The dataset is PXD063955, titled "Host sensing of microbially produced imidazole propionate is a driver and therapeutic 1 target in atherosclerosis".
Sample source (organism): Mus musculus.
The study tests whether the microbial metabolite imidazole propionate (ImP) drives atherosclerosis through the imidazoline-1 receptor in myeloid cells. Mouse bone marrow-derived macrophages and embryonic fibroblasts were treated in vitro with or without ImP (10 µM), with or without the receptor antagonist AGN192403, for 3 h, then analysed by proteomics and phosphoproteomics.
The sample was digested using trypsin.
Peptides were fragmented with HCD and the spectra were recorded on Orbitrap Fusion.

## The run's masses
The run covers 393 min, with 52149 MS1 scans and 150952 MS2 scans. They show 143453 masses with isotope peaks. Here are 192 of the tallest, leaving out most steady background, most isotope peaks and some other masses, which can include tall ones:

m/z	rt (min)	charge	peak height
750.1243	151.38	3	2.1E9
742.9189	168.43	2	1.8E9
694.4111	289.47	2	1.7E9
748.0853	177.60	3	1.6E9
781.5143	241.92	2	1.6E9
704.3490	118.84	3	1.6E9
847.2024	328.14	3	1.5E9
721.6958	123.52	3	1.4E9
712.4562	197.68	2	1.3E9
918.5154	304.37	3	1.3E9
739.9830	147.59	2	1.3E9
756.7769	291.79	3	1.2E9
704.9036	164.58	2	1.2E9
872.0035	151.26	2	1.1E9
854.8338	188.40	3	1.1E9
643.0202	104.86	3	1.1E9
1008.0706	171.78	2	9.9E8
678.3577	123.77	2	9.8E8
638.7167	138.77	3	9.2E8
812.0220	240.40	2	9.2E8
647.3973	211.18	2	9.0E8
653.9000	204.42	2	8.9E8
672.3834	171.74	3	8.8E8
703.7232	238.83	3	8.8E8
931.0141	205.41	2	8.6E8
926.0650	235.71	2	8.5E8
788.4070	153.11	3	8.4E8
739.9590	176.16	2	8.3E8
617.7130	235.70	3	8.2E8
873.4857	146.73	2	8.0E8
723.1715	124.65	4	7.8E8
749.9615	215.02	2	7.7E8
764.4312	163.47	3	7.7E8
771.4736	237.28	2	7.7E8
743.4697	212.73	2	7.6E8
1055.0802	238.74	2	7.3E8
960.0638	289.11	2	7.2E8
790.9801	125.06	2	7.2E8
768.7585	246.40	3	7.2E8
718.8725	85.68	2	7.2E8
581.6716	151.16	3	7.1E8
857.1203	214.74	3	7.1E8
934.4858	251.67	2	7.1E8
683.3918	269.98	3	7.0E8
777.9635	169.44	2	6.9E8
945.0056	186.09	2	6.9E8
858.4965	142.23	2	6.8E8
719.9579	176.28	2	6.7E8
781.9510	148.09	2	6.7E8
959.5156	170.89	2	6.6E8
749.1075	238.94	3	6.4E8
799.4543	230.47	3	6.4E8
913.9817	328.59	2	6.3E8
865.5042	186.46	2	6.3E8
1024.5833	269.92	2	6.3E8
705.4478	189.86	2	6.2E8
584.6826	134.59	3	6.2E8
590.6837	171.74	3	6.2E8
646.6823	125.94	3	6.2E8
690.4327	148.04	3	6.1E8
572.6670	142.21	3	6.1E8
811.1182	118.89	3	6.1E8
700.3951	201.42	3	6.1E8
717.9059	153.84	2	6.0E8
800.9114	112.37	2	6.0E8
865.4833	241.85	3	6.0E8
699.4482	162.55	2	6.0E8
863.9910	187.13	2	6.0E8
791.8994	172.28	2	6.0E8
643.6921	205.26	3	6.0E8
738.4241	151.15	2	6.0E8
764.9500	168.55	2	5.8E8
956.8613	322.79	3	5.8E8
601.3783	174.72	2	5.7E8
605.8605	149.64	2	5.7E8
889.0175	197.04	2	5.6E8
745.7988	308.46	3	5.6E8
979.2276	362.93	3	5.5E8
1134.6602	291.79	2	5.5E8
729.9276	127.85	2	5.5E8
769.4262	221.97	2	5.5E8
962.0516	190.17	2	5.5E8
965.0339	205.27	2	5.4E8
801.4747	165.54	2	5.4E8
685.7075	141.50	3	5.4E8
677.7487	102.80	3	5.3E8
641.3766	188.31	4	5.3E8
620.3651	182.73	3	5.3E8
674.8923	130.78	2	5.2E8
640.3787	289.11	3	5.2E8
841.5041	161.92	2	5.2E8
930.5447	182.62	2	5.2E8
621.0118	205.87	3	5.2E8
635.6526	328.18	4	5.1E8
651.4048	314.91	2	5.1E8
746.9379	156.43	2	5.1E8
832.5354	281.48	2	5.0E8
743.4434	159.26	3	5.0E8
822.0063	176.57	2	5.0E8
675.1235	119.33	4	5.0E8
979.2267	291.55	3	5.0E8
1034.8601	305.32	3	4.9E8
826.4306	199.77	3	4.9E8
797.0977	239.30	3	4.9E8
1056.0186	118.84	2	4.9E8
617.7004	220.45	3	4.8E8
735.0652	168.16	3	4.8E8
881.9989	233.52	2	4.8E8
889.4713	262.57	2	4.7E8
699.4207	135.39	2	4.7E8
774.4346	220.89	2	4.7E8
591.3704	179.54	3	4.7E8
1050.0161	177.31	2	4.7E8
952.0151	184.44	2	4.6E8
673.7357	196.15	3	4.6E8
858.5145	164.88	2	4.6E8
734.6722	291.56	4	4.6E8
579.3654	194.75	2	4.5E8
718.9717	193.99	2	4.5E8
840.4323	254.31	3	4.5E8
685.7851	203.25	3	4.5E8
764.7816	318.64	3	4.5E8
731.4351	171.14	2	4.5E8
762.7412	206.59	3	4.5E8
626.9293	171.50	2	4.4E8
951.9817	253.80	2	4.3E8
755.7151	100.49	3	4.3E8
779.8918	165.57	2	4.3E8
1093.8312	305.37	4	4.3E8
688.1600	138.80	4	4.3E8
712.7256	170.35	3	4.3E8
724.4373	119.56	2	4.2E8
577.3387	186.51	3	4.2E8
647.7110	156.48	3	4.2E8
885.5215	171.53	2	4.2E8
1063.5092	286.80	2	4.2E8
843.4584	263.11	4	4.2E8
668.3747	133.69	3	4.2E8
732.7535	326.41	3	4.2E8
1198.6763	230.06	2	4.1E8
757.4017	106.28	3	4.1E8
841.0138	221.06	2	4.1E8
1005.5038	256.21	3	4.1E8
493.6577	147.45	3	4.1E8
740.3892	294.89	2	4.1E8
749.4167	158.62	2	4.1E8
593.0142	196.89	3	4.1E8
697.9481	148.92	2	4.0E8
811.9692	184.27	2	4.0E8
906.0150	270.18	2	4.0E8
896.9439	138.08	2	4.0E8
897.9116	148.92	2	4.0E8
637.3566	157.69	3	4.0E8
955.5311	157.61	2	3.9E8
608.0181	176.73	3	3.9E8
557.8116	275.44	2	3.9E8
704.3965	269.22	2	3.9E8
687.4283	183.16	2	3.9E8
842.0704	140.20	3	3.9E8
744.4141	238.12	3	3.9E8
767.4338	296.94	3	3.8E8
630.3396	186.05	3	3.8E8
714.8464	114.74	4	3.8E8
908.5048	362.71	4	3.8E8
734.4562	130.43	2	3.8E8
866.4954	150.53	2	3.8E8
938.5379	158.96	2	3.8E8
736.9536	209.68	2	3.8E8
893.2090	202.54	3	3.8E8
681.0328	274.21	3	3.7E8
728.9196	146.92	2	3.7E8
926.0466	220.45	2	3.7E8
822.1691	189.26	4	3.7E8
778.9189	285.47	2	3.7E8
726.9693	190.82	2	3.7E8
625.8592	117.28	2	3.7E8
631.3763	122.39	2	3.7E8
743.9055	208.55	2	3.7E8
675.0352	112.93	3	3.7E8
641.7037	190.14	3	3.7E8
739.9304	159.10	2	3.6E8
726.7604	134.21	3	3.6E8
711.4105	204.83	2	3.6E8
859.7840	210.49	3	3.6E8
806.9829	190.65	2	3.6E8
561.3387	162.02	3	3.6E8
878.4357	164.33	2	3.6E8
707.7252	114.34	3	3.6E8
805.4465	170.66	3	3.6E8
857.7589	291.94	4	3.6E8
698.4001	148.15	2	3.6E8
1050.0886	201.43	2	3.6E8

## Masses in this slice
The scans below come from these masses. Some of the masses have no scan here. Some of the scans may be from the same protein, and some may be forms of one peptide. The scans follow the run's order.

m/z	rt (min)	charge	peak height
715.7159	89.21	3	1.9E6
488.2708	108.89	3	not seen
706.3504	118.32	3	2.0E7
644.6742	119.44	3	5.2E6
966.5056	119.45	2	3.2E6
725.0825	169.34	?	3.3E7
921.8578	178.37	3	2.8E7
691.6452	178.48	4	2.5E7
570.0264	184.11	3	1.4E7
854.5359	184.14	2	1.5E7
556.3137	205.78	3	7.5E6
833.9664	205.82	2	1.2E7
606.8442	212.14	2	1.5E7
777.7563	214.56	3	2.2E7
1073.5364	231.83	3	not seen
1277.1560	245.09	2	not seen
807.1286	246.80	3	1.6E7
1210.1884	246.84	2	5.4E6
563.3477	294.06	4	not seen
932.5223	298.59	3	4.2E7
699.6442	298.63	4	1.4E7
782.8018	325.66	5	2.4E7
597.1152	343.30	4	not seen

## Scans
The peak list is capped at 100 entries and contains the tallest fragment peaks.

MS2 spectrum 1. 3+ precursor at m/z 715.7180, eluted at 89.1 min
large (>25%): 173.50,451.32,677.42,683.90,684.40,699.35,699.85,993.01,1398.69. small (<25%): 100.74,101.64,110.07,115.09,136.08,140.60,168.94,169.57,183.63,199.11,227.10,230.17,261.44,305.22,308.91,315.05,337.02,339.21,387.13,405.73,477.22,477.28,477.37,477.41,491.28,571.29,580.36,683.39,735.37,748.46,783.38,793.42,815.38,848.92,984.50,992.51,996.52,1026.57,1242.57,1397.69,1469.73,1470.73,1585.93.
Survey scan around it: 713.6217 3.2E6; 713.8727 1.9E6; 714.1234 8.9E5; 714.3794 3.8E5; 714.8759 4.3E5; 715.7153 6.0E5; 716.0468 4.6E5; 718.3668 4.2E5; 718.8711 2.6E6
Labelled peaks: y1 +K(+304.21) at 451.32, y2 +E at 580.36, y3 +P at 677.42, y3(2+) at 339.21, y4 +A at 748.46, b4(2+) at 405.73, b9 at 1397.69, b9(2+) at 699.35, b4-17 at 793.42, imm. Y at 136.08, cleaved tag at 305.22
ID: (+304.21)-GRYEITEEDAPEK(+304.21) (confident)
From: Phosphorylated adapter RNA export protein (Phax, Q9JJT9)

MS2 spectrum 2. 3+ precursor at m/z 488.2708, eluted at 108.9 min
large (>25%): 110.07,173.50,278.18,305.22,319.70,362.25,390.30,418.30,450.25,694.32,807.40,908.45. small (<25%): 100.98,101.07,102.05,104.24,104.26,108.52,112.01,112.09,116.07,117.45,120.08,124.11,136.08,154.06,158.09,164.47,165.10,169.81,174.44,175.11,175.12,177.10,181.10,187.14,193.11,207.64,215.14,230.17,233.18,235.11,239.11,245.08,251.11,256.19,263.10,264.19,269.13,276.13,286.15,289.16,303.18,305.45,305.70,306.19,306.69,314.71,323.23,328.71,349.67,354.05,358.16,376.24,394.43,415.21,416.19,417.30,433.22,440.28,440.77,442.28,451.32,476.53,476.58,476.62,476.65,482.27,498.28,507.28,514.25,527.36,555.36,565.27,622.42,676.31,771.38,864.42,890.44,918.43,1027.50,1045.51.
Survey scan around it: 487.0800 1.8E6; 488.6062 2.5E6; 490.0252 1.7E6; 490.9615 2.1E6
Labelled peaks: y1 +R at 175.12, y2 +Q at 303.18, y3 +F at 450.25, y4 +D at 565.27, y5 +E at 694.32, y6 +L at 807.40, y7 +T at 908.45, y8 +H at 1045.51, b1 +(+304.21)-I at 418.30, b2 +H at 555.36, b2(2+) at 278.18, b3(2+) +T at 328.71, b6(2+) +LED at 507.28, y1-17 at 158.09, y2-17 at 286.15, y3-17 at 433.22, y5-18 at 676.31, y7-18 at 890.44, y8-18 at 1027.50, y8-18(2+) at 514.25, b3-18(2+) at 319.70, b4-18(2+) at 376.24, b5-18(2+) at 440.77, b6-18(2+) at 498.28, a1 at 390.30, a2 at 527.36, precursor-18(3+) at 482.27, internal-TL-28 at 187.14, internal-TL at 215.14, internal-DF-28 at 235.11, internal-HT at 239.11, internal-ED at 245.08, internal-DF at 263.10, internal-FQ at 276.13, internal-LED at 358.16, imm. Q at 101.07, imm. E at 102.05, imm. H at 110.07, imm. R-17 at 112.09, imm. F at 120.08, cleaved tag at 305.22
ID: (+304.21)-IHTLEDFQR (confident)
From: 3-hydroxyacyl-CoA dehydrogenase type-2 (Hsd17b10, A2AFQ2)

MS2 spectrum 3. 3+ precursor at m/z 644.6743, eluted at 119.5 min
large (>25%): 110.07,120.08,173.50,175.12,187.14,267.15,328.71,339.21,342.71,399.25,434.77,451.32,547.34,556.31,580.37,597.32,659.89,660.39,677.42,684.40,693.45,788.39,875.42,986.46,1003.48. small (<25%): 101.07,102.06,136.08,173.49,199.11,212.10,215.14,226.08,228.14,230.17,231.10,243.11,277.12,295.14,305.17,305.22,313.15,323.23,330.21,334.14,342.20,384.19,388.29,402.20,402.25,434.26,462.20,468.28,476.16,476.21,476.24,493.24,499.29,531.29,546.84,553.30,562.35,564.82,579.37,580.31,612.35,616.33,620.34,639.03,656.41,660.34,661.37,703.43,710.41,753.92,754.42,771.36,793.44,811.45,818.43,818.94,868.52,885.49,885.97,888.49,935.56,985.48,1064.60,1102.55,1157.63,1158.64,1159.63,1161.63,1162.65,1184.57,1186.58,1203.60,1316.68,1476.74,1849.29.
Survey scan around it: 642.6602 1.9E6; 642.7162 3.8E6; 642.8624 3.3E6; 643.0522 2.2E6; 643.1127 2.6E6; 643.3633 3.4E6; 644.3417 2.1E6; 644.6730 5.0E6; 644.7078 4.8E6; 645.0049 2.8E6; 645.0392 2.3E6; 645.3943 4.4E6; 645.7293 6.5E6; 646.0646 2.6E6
Against scan 1, the neutral mass is about 213.13 Da lighter. Recurring here: scan 1's y1, y2, y3 and y3(2+). Moved by the same mass: scan 1's b9 to 1184.57 (b7 here).
Labelled peaks: y1 +K(+304.21) at 451.32, y2 +E at 580.37, y3 +P at 677.42, y3(2+) at 339.21, b1 +(+304.21)-Y at 468.28, b2 +E at 597.32, b3 +I at 710.41, b4 +T at 811.45, b7 +EED at 1184.57, y2-18 at 562.35, y3-17 at 660.39, y3-18(2+) at 330.21, b4-18 at 793.44, imm. E at 102.06, imm. Y at 136.08, cleaved tag at 305.22
ID: (+304.21)-YEITEEDAPEK(+304.21) (confident)
From: Phosphorylated adapter RNA export protein (Phax, Q9JJT9)
Another precursor seems to contribute: (+304.21)-ELHLAENQIEK(+304.21) (3+), giving b2 at 547.34, b3 at 684.40, y3 at 693.45, b5 at 868.52, y5 at 935.56, y6 at 1064.60

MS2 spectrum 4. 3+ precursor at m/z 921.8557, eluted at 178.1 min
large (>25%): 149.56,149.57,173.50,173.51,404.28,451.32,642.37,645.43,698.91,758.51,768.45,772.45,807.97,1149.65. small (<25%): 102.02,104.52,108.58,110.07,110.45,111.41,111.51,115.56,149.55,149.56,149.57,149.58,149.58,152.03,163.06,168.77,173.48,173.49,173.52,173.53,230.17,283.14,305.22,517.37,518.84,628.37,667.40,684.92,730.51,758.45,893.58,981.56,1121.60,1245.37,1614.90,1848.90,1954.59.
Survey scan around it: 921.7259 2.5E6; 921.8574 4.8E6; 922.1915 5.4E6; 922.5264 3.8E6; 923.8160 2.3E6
Labelled peaks: y1 +K(+304.21) at 451.32, y3 +SE at 667.40, y4 +T at 768.45, y6 +NV at 981.56, y8 +PA at 1149.65, b4(2+) at 518.84, b6(2+) +SC(+57.02) at 642.37, b7(2+) +I at 698.91, b8(2+) +F at 772.45, b9(2+) +A at 807.97, internal-PAN at 283.14, cleaved tag at 305.22
ID: (+304.21)-K(+304.21)LGESC(+57.02)IFAPANVTSEK(+304.21) (confident)
From: 3-hydroxyacyl-CoA dehydrogenase type-2 (Hsd17b10, A2AFQ2)

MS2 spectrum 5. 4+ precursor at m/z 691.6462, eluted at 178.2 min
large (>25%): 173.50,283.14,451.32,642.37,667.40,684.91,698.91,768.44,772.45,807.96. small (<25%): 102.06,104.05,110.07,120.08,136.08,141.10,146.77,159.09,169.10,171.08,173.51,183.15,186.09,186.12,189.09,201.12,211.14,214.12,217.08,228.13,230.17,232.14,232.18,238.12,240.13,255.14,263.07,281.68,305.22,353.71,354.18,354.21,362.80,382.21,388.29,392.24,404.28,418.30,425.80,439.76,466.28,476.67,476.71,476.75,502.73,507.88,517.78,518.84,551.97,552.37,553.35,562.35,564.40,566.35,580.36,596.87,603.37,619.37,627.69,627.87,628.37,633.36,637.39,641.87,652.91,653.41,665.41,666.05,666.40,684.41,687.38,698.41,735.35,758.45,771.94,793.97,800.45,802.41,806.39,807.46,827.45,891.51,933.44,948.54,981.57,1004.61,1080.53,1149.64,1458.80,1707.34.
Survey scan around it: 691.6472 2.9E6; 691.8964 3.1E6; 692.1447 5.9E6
Same neutral mass as scan 4, at another charge and at about the same time. Recurring here: that scan's b6(2+), b7(2+), b8(2+), b9(2+), y1, y3, y4 and y8.
Labelled peaks: y1 +K(+304.21) at 451.32, y2 +E at 580.36, y3 +S at 667.40, y4 +T at 768.44, y8 at 1149.64, b2(2+) +(+304.21)-K(+304.21)L at 425.80, b4(2+) +GE at 518.84, b5(2+) +S at 562.35, b6(2+) +C(+57.02) at 642.37, b7(2+) +I at 698.91, b8(2+) +F at 772.45, b9(2+) +A at 807.96, y2-18(2+) at 281.68, b5-18(2+) at 553.35, b6-18(2+) at 633.36, internal-AP-28 at 141.10, internal-AP at 169.10, internal-TS-18 at 171.08, internal-AN at 186.09, internal-NV-28 at 186.12, internal-TS at 189.09, internal-VT at 201.12, internal-NV at 214.12, internal-ES at 217.08, internal-APA at 240.13, internal-PAN at 283.14, internal-APAN at 354.18, internal-PANV at 382.21, imm. E at 102.06, imm. F at 120.08, cleaved tag at 305.22
ID: (+304.21)-K(+304.21)LGESC(+57.02)IFAPANVTSEK(+304.21) (confident)
From: 3-hydroxyacyl-CoA dehydrogenase type-2 (Hsd17b10, A2AFQ2)

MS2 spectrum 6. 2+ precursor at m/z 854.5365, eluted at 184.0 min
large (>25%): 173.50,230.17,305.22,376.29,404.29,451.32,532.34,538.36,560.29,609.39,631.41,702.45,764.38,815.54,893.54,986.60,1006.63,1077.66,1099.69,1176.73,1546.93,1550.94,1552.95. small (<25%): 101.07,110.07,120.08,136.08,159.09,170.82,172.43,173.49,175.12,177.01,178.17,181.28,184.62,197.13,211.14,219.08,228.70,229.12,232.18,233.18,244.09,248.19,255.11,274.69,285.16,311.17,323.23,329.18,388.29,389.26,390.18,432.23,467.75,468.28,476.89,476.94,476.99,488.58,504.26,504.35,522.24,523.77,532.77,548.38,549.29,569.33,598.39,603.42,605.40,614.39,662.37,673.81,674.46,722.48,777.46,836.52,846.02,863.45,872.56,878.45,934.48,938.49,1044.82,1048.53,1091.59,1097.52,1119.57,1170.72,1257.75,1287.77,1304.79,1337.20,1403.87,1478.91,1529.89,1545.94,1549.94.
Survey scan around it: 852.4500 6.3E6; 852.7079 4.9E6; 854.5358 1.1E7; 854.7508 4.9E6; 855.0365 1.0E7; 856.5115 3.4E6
Labelled peaks: y1 +K(+304.21) at 451.32, y2 +S at 538.36, y3 +A at 609.39, y4 +I at 722.48, y5 +N at 836.52, y6 +G at 893.54, y7 +L at 1006.63, y8 +A at 1077.66, y9 +V at 1176.73, y10 +Q at 1304.79, b1 +(+304.21)-V at 404.29, b2 +Q at 532.34, b3 +V at 631.41, b4 +A at 702.45, b5 +L at 815.54, b6 +G at 872.56, b7 +N at 986.60, b8 +I at 1099.69, b9 +A at 1170.72, b10 +S at 1257.75, y10-17 at 1287.77, b3-17 at 614.39, a1 at 376.29, a2 at 504.35, a3 at 603.42, a4 at 674.46, precursor-17(2+) at 846.02, internal-LGN at 285.16, imm. Q at 101.07, cleaved tag at 305.22
ID: (+304.21)-VQVALGNIASK(+304.21) (confident)
From: Dynactin subunit 3 (Dctn3, Q9Z0Y1)

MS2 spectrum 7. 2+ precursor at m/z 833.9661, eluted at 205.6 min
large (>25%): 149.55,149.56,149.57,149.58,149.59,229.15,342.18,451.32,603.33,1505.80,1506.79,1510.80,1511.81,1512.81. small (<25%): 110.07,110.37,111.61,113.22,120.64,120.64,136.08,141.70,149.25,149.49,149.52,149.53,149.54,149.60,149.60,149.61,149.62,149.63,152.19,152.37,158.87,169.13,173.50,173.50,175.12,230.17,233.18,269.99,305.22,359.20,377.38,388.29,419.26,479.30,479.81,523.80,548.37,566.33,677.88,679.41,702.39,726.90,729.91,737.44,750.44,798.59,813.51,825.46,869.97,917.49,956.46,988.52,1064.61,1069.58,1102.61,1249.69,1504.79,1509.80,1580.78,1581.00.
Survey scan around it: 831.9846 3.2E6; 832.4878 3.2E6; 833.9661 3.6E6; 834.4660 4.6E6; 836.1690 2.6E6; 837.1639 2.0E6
Labelled peaks: y1 +R at 175.12, y3 +PS at 359.20, y5 +PF at 603.33, y6 +V at 702.39, y8 +SQ at 917.49, y9 +A at 988.52, b1 +(+304.21)-N at 419.26, b2 +F at 566.33, b3 +L at 679.41, b7 at 1064.61, y3-17 at 342.18, precursor-17(2+) at 825.46, cleaved tag at 305.22
ID: (+304.21)-NFLASQVPFPSR (confident)
From: 3-hydroxyacyl-CoA dehydrogenase type-2 (Hsd17b10, A2AFQ2)

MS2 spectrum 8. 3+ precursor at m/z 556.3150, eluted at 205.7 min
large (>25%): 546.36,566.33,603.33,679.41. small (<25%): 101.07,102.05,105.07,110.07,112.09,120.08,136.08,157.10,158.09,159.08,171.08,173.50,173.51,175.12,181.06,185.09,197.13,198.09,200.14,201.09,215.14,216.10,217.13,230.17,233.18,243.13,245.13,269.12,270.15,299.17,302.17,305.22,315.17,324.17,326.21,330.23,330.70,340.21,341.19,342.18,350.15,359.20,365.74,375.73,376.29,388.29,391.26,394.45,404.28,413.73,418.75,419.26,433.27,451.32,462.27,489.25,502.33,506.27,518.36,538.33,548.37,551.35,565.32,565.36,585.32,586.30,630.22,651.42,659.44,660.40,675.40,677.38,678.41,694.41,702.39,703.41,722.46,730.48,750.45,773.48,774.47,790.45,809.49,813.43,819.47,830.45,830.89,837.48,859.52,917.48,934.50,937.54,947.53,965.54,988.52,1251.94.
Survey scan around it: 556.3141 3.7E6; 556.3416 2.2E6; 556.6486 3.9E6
The same neutral mass as scan 7, at another charge and at about the same time. Shared peaks include that scan's b2, b3, y1, y3, y5, y6, y8 and y9.
Labelled peaks: y1 +R at 175.12, y3 +PS at 359.20, y4 +F at 506.27, y5 +P at 603.33, y5(2+) at 302.17, y6 +V at 702.39, y7 +Q at 830.45, y8 +S at 917.48, y9 +A at 988.52, b1 +(+304.21)-N at 419.26, b2 +F at 566.33, b3 +L at 679.41, b4 +A at 750.45, b5 +S at 837.48, b6 +Q at 965.54, y1-17 at 158.09, y2-17 at 245.13, y3-18 at 341.19, y3-17 at 342.18, y4-17 at 489.25, y5-18 at 585.32, y5-17 at 586.30, y7-17 at 813.43, b5-18 at 819.47, b6-18 at 947.53, a1 at 391.26, a2 at 538.33, a3 at 651.42, a4 at 722.46, a6 at 937.54, internal-PS-28 at 157.10, internal-AS at 159.08, internal-PS at 185.09, internal-VP at 197.13, internal-SQ-18 at 198.09, internal-SQ at 216.10, internal-SQV at 315.17, imm. Q at 101.07, imm. R-17 at 112.09, imm. F at 120.08, cleaved tag at 305.22
ID: (+304.21)-NFLASQVPFPSR (confident)
From: 3-hydroxyacyl-CoA dehydrogenase type-2 (Hsd17b10, A2AFQ2)

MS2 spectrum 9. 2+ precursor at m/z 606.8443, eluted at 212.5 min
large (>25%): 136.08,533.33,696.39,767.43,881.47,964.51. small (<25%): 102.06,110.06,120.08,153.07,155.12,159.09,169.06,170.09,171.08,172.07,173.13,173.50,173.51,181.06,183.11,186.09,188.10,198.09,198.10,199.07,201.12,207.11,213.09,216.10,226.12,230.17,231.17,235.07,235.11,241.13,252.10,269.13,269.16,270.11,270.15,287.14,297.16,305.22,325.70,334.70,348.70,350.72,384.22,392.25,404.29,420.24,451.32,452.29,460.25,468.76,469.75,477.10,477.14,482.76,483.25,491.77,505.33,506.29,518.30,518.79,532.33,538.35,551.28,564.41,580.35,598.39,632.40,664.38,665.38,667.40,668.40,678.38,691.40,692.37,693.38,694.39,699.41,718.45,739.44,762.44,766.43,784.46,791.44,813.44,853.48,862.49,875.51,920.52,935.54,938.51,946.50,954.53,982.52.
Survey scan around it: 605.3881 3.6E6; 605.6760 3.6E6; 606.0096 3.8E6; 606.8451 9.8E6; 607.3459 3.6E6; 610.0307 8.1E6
Labelled peaks: y2 +VI at 231.17, b1 +(+304.21)-S at 392.25, b2 +L at 505.33, b4 +SF at 739.44, b6 +EN at 982.52, b6-18 at 964.51, a6 at 954.53, imm. E at 102.06, imm. F at 120.08, cleaved tag at 305.22
ID: (+304.21)-SLSFENVI (probable)
From: SLAM family member 7 (Slamf7, Q8BHK6)

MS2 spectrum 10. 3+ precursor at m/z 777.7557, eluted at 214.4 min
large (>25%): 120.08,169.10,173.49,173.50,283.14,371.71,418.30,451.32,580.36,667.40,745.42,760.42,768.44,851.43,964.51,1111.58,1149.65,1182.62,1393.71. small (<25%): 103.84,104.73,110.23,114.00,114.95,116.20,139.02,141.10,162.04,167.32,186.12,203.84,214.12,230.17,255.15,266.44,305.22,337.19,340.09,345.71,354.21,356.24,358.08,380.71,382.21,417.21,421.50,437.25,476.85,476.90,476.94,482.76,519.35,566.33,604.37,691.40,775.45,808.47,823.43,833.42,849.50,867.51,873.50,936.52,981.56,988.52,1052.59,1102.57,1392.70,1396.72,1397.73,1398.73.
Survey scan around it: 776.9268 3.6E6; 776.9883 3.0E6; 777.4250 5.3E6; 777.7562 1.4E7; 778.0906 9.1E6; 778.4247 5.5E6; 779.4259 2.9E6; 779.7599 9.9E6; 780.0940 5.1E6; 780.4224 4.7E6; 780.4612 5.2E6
Against scan 4, the neutral mass is about 432.30 Da lighter. The peaks in common include scan 4's y1, y3, y4, y6 and y8.
Labelled peaks: y1 +K(+304.21) at 451.32, y2 +E at 580.36, y3 +S at 667.40, y4 +T at 768.44, y5 +V at 867.51, y6 +N at 981.56, y7 +A at 1052.59, y8 +P at 1149.65, b1 +(+304.21)-L at 418.30, b3 +GE at 604.37, b4 +S at 691.40, b5 +C(+57.02) at 851.43, b6 +I at 964.51, b7 +F at 1111.58, b8 +A at 1182.62, y5-18 at 849.50, y8-18(2+) at 566.33, b5-18 at 833.42, a5 at 823.43, a6 at 936.52, internal-AP-28 at 141.10, internal-AP at 169.10, internal-NV-28 at 186.12, internal-NV at 214.12, internal-PAN at 283.14, internal-PANV at 382.21, imm. F at 120.08, cleaved tag at 305.22
ID: (+304.21)-LGESC(+57.02)IFAPANVTSEK(+304.21) (confident)
From: 3-hydroxyacyl-CoA dehydrogenase type-2 (Hsd17b10, A2AFQ2)

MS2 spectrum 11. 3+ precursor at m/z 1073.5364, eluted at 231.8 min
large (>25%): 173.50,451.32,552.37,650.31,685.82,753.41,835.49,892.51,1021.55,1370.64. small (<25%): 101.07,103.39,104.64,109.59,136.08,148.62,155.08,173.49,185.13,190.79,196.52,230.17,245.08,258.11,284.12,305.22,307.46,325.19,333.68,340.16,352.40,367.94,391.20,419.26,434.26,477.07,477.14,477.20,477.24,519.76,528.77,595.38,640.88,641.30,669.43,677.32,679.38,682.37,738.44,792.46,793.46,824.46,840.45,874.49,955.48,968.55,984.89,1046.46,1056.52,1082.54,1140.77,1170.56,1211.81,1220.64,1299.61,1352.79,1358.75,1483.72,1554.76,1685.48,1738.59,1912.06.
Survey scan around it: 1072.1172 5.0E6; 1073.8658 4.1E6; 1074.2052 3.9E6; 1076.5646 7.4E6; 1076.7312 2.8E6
Labelled peaks: y1 +K(+304.21) at 451.32, y2 +T at 552.37, y4 +GE at 738.44, y5 +P at 835.49, y6 +G at 892.51, y7 +E at 1021.55, y9 +AQ at 1220.64, b1 +(+304.21)-E at 434.26, b3 +TF at 682.37, b4 +A at 753.41, b5 +S at 840.45, b6 +D at 955.48, b7 +T at 1056.52, b8 +N at 1170.56, b9 +E at 1299.61, b10 +A at 1370.64, b11 +L at 1483.72, b12 +A at 1554.76, y6-18 at 874.49, internal-EGP at 284.12, imm. Q at 101.07, cleaved tag at 305.22
ID: (+304.21)-ETFASDTNEALASLDEAQEGPGETK(+304.21) (confident)
From: Phosphorylated adapter RNA export protein (Phax, Q9JJT9)

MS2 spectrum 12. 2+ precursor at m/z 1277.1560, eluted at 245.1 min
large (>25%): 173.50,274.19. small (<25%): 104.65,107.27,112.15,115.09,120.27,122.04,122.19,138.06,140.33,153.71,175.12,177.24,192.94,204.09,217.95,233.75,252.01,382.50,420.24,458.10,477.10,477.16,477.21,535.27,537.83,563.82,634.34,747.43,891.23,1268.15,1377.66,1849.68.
Labelled peaks: y1 +R at 175.12, y2 +V at 274.19, y13 at 1377.66, b1 +(+304.21)-N(+0.98) at 420.24, b2 +D at 535.27, b3 +V at 634.34, b4 +I at 747.43, precursor-18(2+) at 1268.15
ID: (+304.21)-N(+0.98)DVITVQTPAFAESVTEGDVR (probable)
From: Dihydrolipoyllysine-residue succinyltransferase component of 2-oxoglutarate dehydrogenase complex, mitochondrial (Dlst, Q9D2G2)

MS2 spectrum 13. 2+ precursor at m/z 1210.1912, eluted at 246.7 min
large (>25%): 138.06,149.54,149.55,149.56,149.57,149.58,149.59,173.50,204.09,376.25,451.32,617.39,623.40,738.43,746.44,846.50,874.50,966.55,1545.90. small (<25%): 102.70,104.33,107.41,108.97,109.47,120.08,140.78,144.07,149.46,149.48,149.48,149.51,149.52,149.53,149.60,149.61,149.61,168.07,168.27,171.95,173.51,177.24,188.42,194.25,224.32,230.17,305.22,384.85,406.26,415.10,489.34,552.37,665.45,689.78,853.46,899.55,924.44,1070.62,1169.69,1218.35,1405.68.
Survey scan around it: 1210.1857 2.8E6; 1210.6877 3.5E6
Labelled peaks: y1 +K(+304.21) at 451.32, y2 +T at 552.37, y3 +A at 623.40, y4 +D at 738.43, y5 +D at 853.46, y6 +I at 966.55, y12 at 1545.90, b1 +(+304.21)-A at 376.25, b2 +L at 489.34, b3 +Q at 617.39, b4 +E at 746.44, b5 +Q at 874.50, b7 +PV at 1070.62, b8 +V at 1169.69, a5 at 846.50, cleaved tag at 305.22
ID: (+304.21)-ALQEQPVVNAVIDDATK(+304.21) (confident)
From: Dihydrolipoyllysine-residue succinyltransferase component of 2-oxoglutarate dehydrogenase complex, mitochondrial (Dlst, Q9D2G2)

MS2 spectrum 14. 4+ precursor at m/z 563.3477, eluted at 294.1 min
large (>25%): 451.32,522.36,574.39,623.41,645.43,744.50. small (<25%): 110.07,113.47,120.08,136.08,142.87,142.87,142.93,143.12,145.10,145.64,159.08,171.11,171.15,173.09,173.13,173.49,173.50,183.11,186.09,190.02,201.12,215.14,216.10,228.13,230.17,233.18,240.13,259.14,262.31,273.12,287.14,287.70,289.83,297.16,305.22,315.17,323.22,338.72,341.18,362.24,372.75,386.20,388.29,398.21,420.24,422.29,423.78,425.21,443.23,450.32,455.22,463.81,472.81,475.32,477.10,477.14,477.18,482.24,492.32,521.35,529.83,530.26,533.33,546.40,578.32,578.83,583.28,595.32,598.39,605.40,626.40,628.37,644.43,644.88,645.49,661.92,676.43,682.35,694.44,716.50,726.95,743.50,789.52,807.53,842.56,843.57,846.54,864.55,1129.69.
Labelled peaks: y1 +K(+304.21) at 451.32, y2 +A at 522.36, y3 +T at 623.41, y4 +A at 694.44, y5 +L at 807.53, y6 +G at 864.55, b1 +(+304.21)-G at 362.24, b2 +L at 475.32, b3 +V at 574.39, b4 +A at 645.43, b5 +V at 744.50, b6 +V at 843.57, b10 at 1129.69, y3-18 at 605.40, y4-18 at 676.43, y4-18(2+) at 338.72, y5-18 at 789.52, y6-18 at 846.54, y6-18(2+) at 423.78, y12-18(2+) at 644.88, a3 at 546.40, a5 at 716.50, internal-VA-28 at 143.12, internal-AT-28 at 145.10, internal-TG at 159.08, internal-VA at 171.11, internal-AT at 173.09, internal-VT-28 at 173.13, internal-VT-18 at 183.11, internal-GGA at 186.09, internal-VT at 201.12, internal-TGG at 216.10, internal-GLG at 228.13, internal-GGAS at 273.12, internal-TGGA at 287.14, internal-VTGG at 315.17, cleaved tag at 305.22
ID: (+304.21)-GLVAVVTGGASGLGLATAK(+304.21) (confident)
From: 3-hydroxyacyl-CoA dehydrogenase type-2 (Hsd17b10, A2AFQ2)

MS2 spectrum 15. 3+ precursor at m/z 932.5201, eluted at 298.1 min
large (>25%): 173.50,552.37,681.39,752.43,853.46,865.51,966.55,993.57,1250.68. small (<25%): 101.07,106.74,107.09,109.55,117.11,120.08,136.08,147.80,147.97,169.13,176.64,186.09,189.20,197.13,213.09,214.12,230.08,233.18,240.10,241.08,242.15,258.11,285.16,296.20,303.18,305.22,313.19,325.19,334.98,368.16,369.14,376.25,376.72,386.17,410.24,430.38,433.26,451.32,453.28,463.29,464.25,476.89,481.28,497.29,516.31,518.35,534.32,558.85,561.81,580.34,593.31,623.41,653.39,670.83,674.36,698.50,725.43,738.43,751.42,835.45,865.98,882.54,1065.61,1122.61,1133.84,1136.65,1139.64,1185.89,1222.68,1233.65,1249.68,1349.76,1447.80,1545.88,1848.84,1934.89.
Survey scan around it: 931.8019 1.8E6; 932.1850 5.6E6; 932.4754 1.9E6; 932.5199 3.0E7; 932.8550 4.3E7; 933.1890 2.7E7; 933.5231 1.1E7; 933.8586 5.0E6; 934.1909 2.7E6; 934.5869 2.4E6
Relative to scan 13, the neutral mass is about 376.17 Da heavier. The peaks in common include scan 13's b1, y1, y2, y3, y4, y5 and y6. Moved by the same mass: that scan's b2 to 865.51 (b6 here), b3 to 993.57 (b7 here), b4 to 1122.61 (b8 here), b5 to 1250.68 (b9 here).
Labelled peaks: y1 +K(+304.21) at 451.32, y2 +T at 552.37, y3 +A at 623.41, y4 +D at 738.43, y5 +D at 853.46, y6 +I at 966.55, y7 +V at 1065.61, y8 +A at 1136.65, y10 +VN at 1349.76, b1 +(+304.21)-A at 376.25, b2 +S at 463.29, b3 +A at 534.32, b4 +F at 681.39, b5 +A at 752.43, b6 +L at 865.51, b7 +Q at 993.57, b8 +E at 1122.61, b9 +Q at 1250.68, y5-18 at 835.45, b3-18 at 516.31, b9-17 at 1233.65, a4 at 653.39, a9 at 1222.68, internal-PV-28 at 169.13, internal-NA at 186.09, internal-PV at 197.13, internal-VN at 214.12, internal-QE-18 at 240.10, internal-LQ at 242.15, internal-QE at 258.11, internal-VNA at 285.16, internal-PVV at 296.20, internal-ALQ at 313.19, internal-QPV at 325.19, internal-QEQ-18 at 368.16, internal-QEQ at 386.17, internal-PVVN at 410.24, internal-PVVNA at 481.28, internal-PVVNAV at 580.34, imm. Q at 101.07, imm. F at 120.08, cleaved tag at 305.22
ID: (+304.21)-ASAFALQEQPVVNAVIDDATK(+304.21) (confident)
From: Dihydrolipoyllysine-residue succinyltransferase component of 2-oxoglutarate dehydrogenase complex, mitochondrial (Dlst, Q9D2G2)

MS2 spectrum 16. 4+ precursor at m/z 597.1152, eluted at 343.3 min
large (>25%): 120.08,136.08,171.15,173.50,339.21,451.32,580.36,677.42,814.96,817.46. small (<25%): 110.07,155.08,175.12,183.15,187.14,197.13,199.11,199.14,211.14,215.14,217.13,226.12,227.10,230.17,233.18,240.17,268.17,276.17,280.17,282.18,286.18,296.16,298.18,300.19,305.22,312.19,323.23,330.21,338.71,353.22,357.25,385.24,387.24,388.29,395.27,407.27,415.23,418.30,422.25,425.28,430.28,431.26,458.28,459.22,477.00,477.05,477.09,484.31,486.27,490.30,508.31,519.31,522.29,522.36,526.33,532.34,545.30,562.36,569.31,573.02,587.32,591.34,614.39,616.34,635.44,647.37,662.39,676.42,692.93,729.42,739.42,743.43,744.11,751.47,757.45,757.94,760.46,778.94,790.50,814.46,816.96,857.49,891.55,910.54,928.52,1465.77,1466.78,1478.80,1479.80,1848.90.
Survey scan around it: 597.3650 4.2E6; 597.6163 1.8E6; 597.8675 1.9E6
Labelled peaks: y1 +K(+304.21) at 451.32, y2 +E at 580.36, y3 +P at 677.42, y3(2+) at 339.21, y4 +L at 790.50, y5 +T at 891.55, b2 +VV at 199.14, b3 +T at 300.19, b5 +IA at 484.31, b8 +PGL at 751.47, y2-18 at 562.36, y3-18(2+) at 330.21, y4-17(2+) at 387.24, b3-18 at 282.18, b4-18 at 395.27, a2 at 171.15, internal-APG at 226.12, internal-PGL at 268.17, internal-TIA at 286.18, internal-TPL at 312.19, internal-VTIA at 385.24, internal-PGLF at 415.23, internal-TPLL at 425.28, internal-PGLFA at 486.27, internal-PLLTT at 526.33, internal-PGLFAT at 587.32, imm. F at 120.08, cleaved tag at 305.22
ID: VVTIAPGLFATPLLTTLPEK(+304.21) (probable)
From: 3-hydroxyacyl-CoA dehydrogenase type-2 (Hsd17b10, A2AFQ2)

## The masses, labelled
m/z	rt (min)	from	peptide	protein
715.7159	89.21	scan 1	(+304.21)-GRYEITEEDAPEK(+304.21)	Phax
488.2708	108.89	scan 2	(+304.21)-IHTLEDFQR	Hsd17b10
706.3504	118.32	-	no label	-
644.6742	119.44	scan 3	(+304.21)-YEITEEDAPEK(+304.21)	Phax
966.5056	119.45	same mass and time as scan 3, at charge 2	(+304.21)-YEITEEDAPEK(+304.21)	Phax
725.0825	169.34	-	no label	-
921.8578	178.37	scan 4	(+304.21)-K(+304.21)LGESC(+57.02)IFAPANVTSEK(+304.21)	Hsd17b10
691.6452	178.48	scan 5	(+304.21)-K(+304.21)LGESC(+57.02)IFAPANVTSEK(+304.21)	Hsd17b10
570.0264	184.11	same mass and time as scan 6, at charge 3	(+304.21)-VQVALGNIASK(+304.21)	Dctn3
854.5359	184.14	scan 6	(+304.21)-VQVALGNIASK(+304.21)	Dctn3
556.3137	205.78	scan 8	(+304.21)-NFLASQVPFPSR	Hsd17b10
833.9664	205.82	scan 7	(+304.21)-NFLASQVPFPSR	Hsd17b10
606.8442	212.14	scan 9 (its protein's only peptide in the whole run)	(+304.21)-SLSFENVI	Slamf7 (rests on one peptide)
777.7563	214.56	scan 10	(+304.21)-LGESC(+57.02)IFAPANVTSEK(+304.21)	Hsd17b10
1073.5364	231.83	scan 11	(+304.21)-ETFASDTNEALASLDEAQEGPGETK(+304.21)	Phax
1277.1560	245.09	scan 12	(+304.21)-N(+0.98)DVITVQTPAFAESVTEGDVR	Dlst
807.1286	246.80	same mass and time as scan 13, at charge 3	(+304.21)-ALQEQPVVNAVIDDATK(+304.21)	Dlst
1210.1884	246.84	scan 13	(+304.21)-ALQEQPVVNAVIDDATK(+304.21)	Dlst
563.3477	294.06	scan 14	(+304.21)-GLVAVVTGGASGLGLATAK(+304.21)	Hsd17b10
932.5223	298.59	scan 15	(+304.21)-ASAFALQEQPVVNAVIDDATK(+304.21)	Dlst
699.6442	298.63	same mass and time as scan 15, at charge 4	(+304.21)-ASAFALQEQPVVNAVIDDATK(+304.21)	Dlst
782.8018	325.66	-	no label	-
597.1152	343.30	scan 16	VVTIAPGLFATPLLTTLPEK(+304.21)	Hsd17b10

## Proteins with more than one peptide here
- Scans 1, 3 and 11: 3 peptides of Phosphorylated adapter RNA export protein (Phax, Q9JJT9). These scans cover residues 208-220 and 343-367 of its 385 residues.
- Scans 2, 4, 5, 7, 8, 10, 14 and 16: 6 peptides of 3-hydroxyacyl-CoA dehydrogenase type-2 (Hsd17b10, A2AFQ2). These scans cover residues 10-28, 53-69, 108-116, 203-222 and 225-236 of its 271 residues.
- Scans 12, 13 and 15: 3 peptides of Dihydrolipoyllysine-residue succinyltransferase component of 2-oxoglutarate dehydrogenase complex, mitochondrial (Dlst, Q9D2G2). These scans cover residues 69-89 and 288-308 of its 454 residues.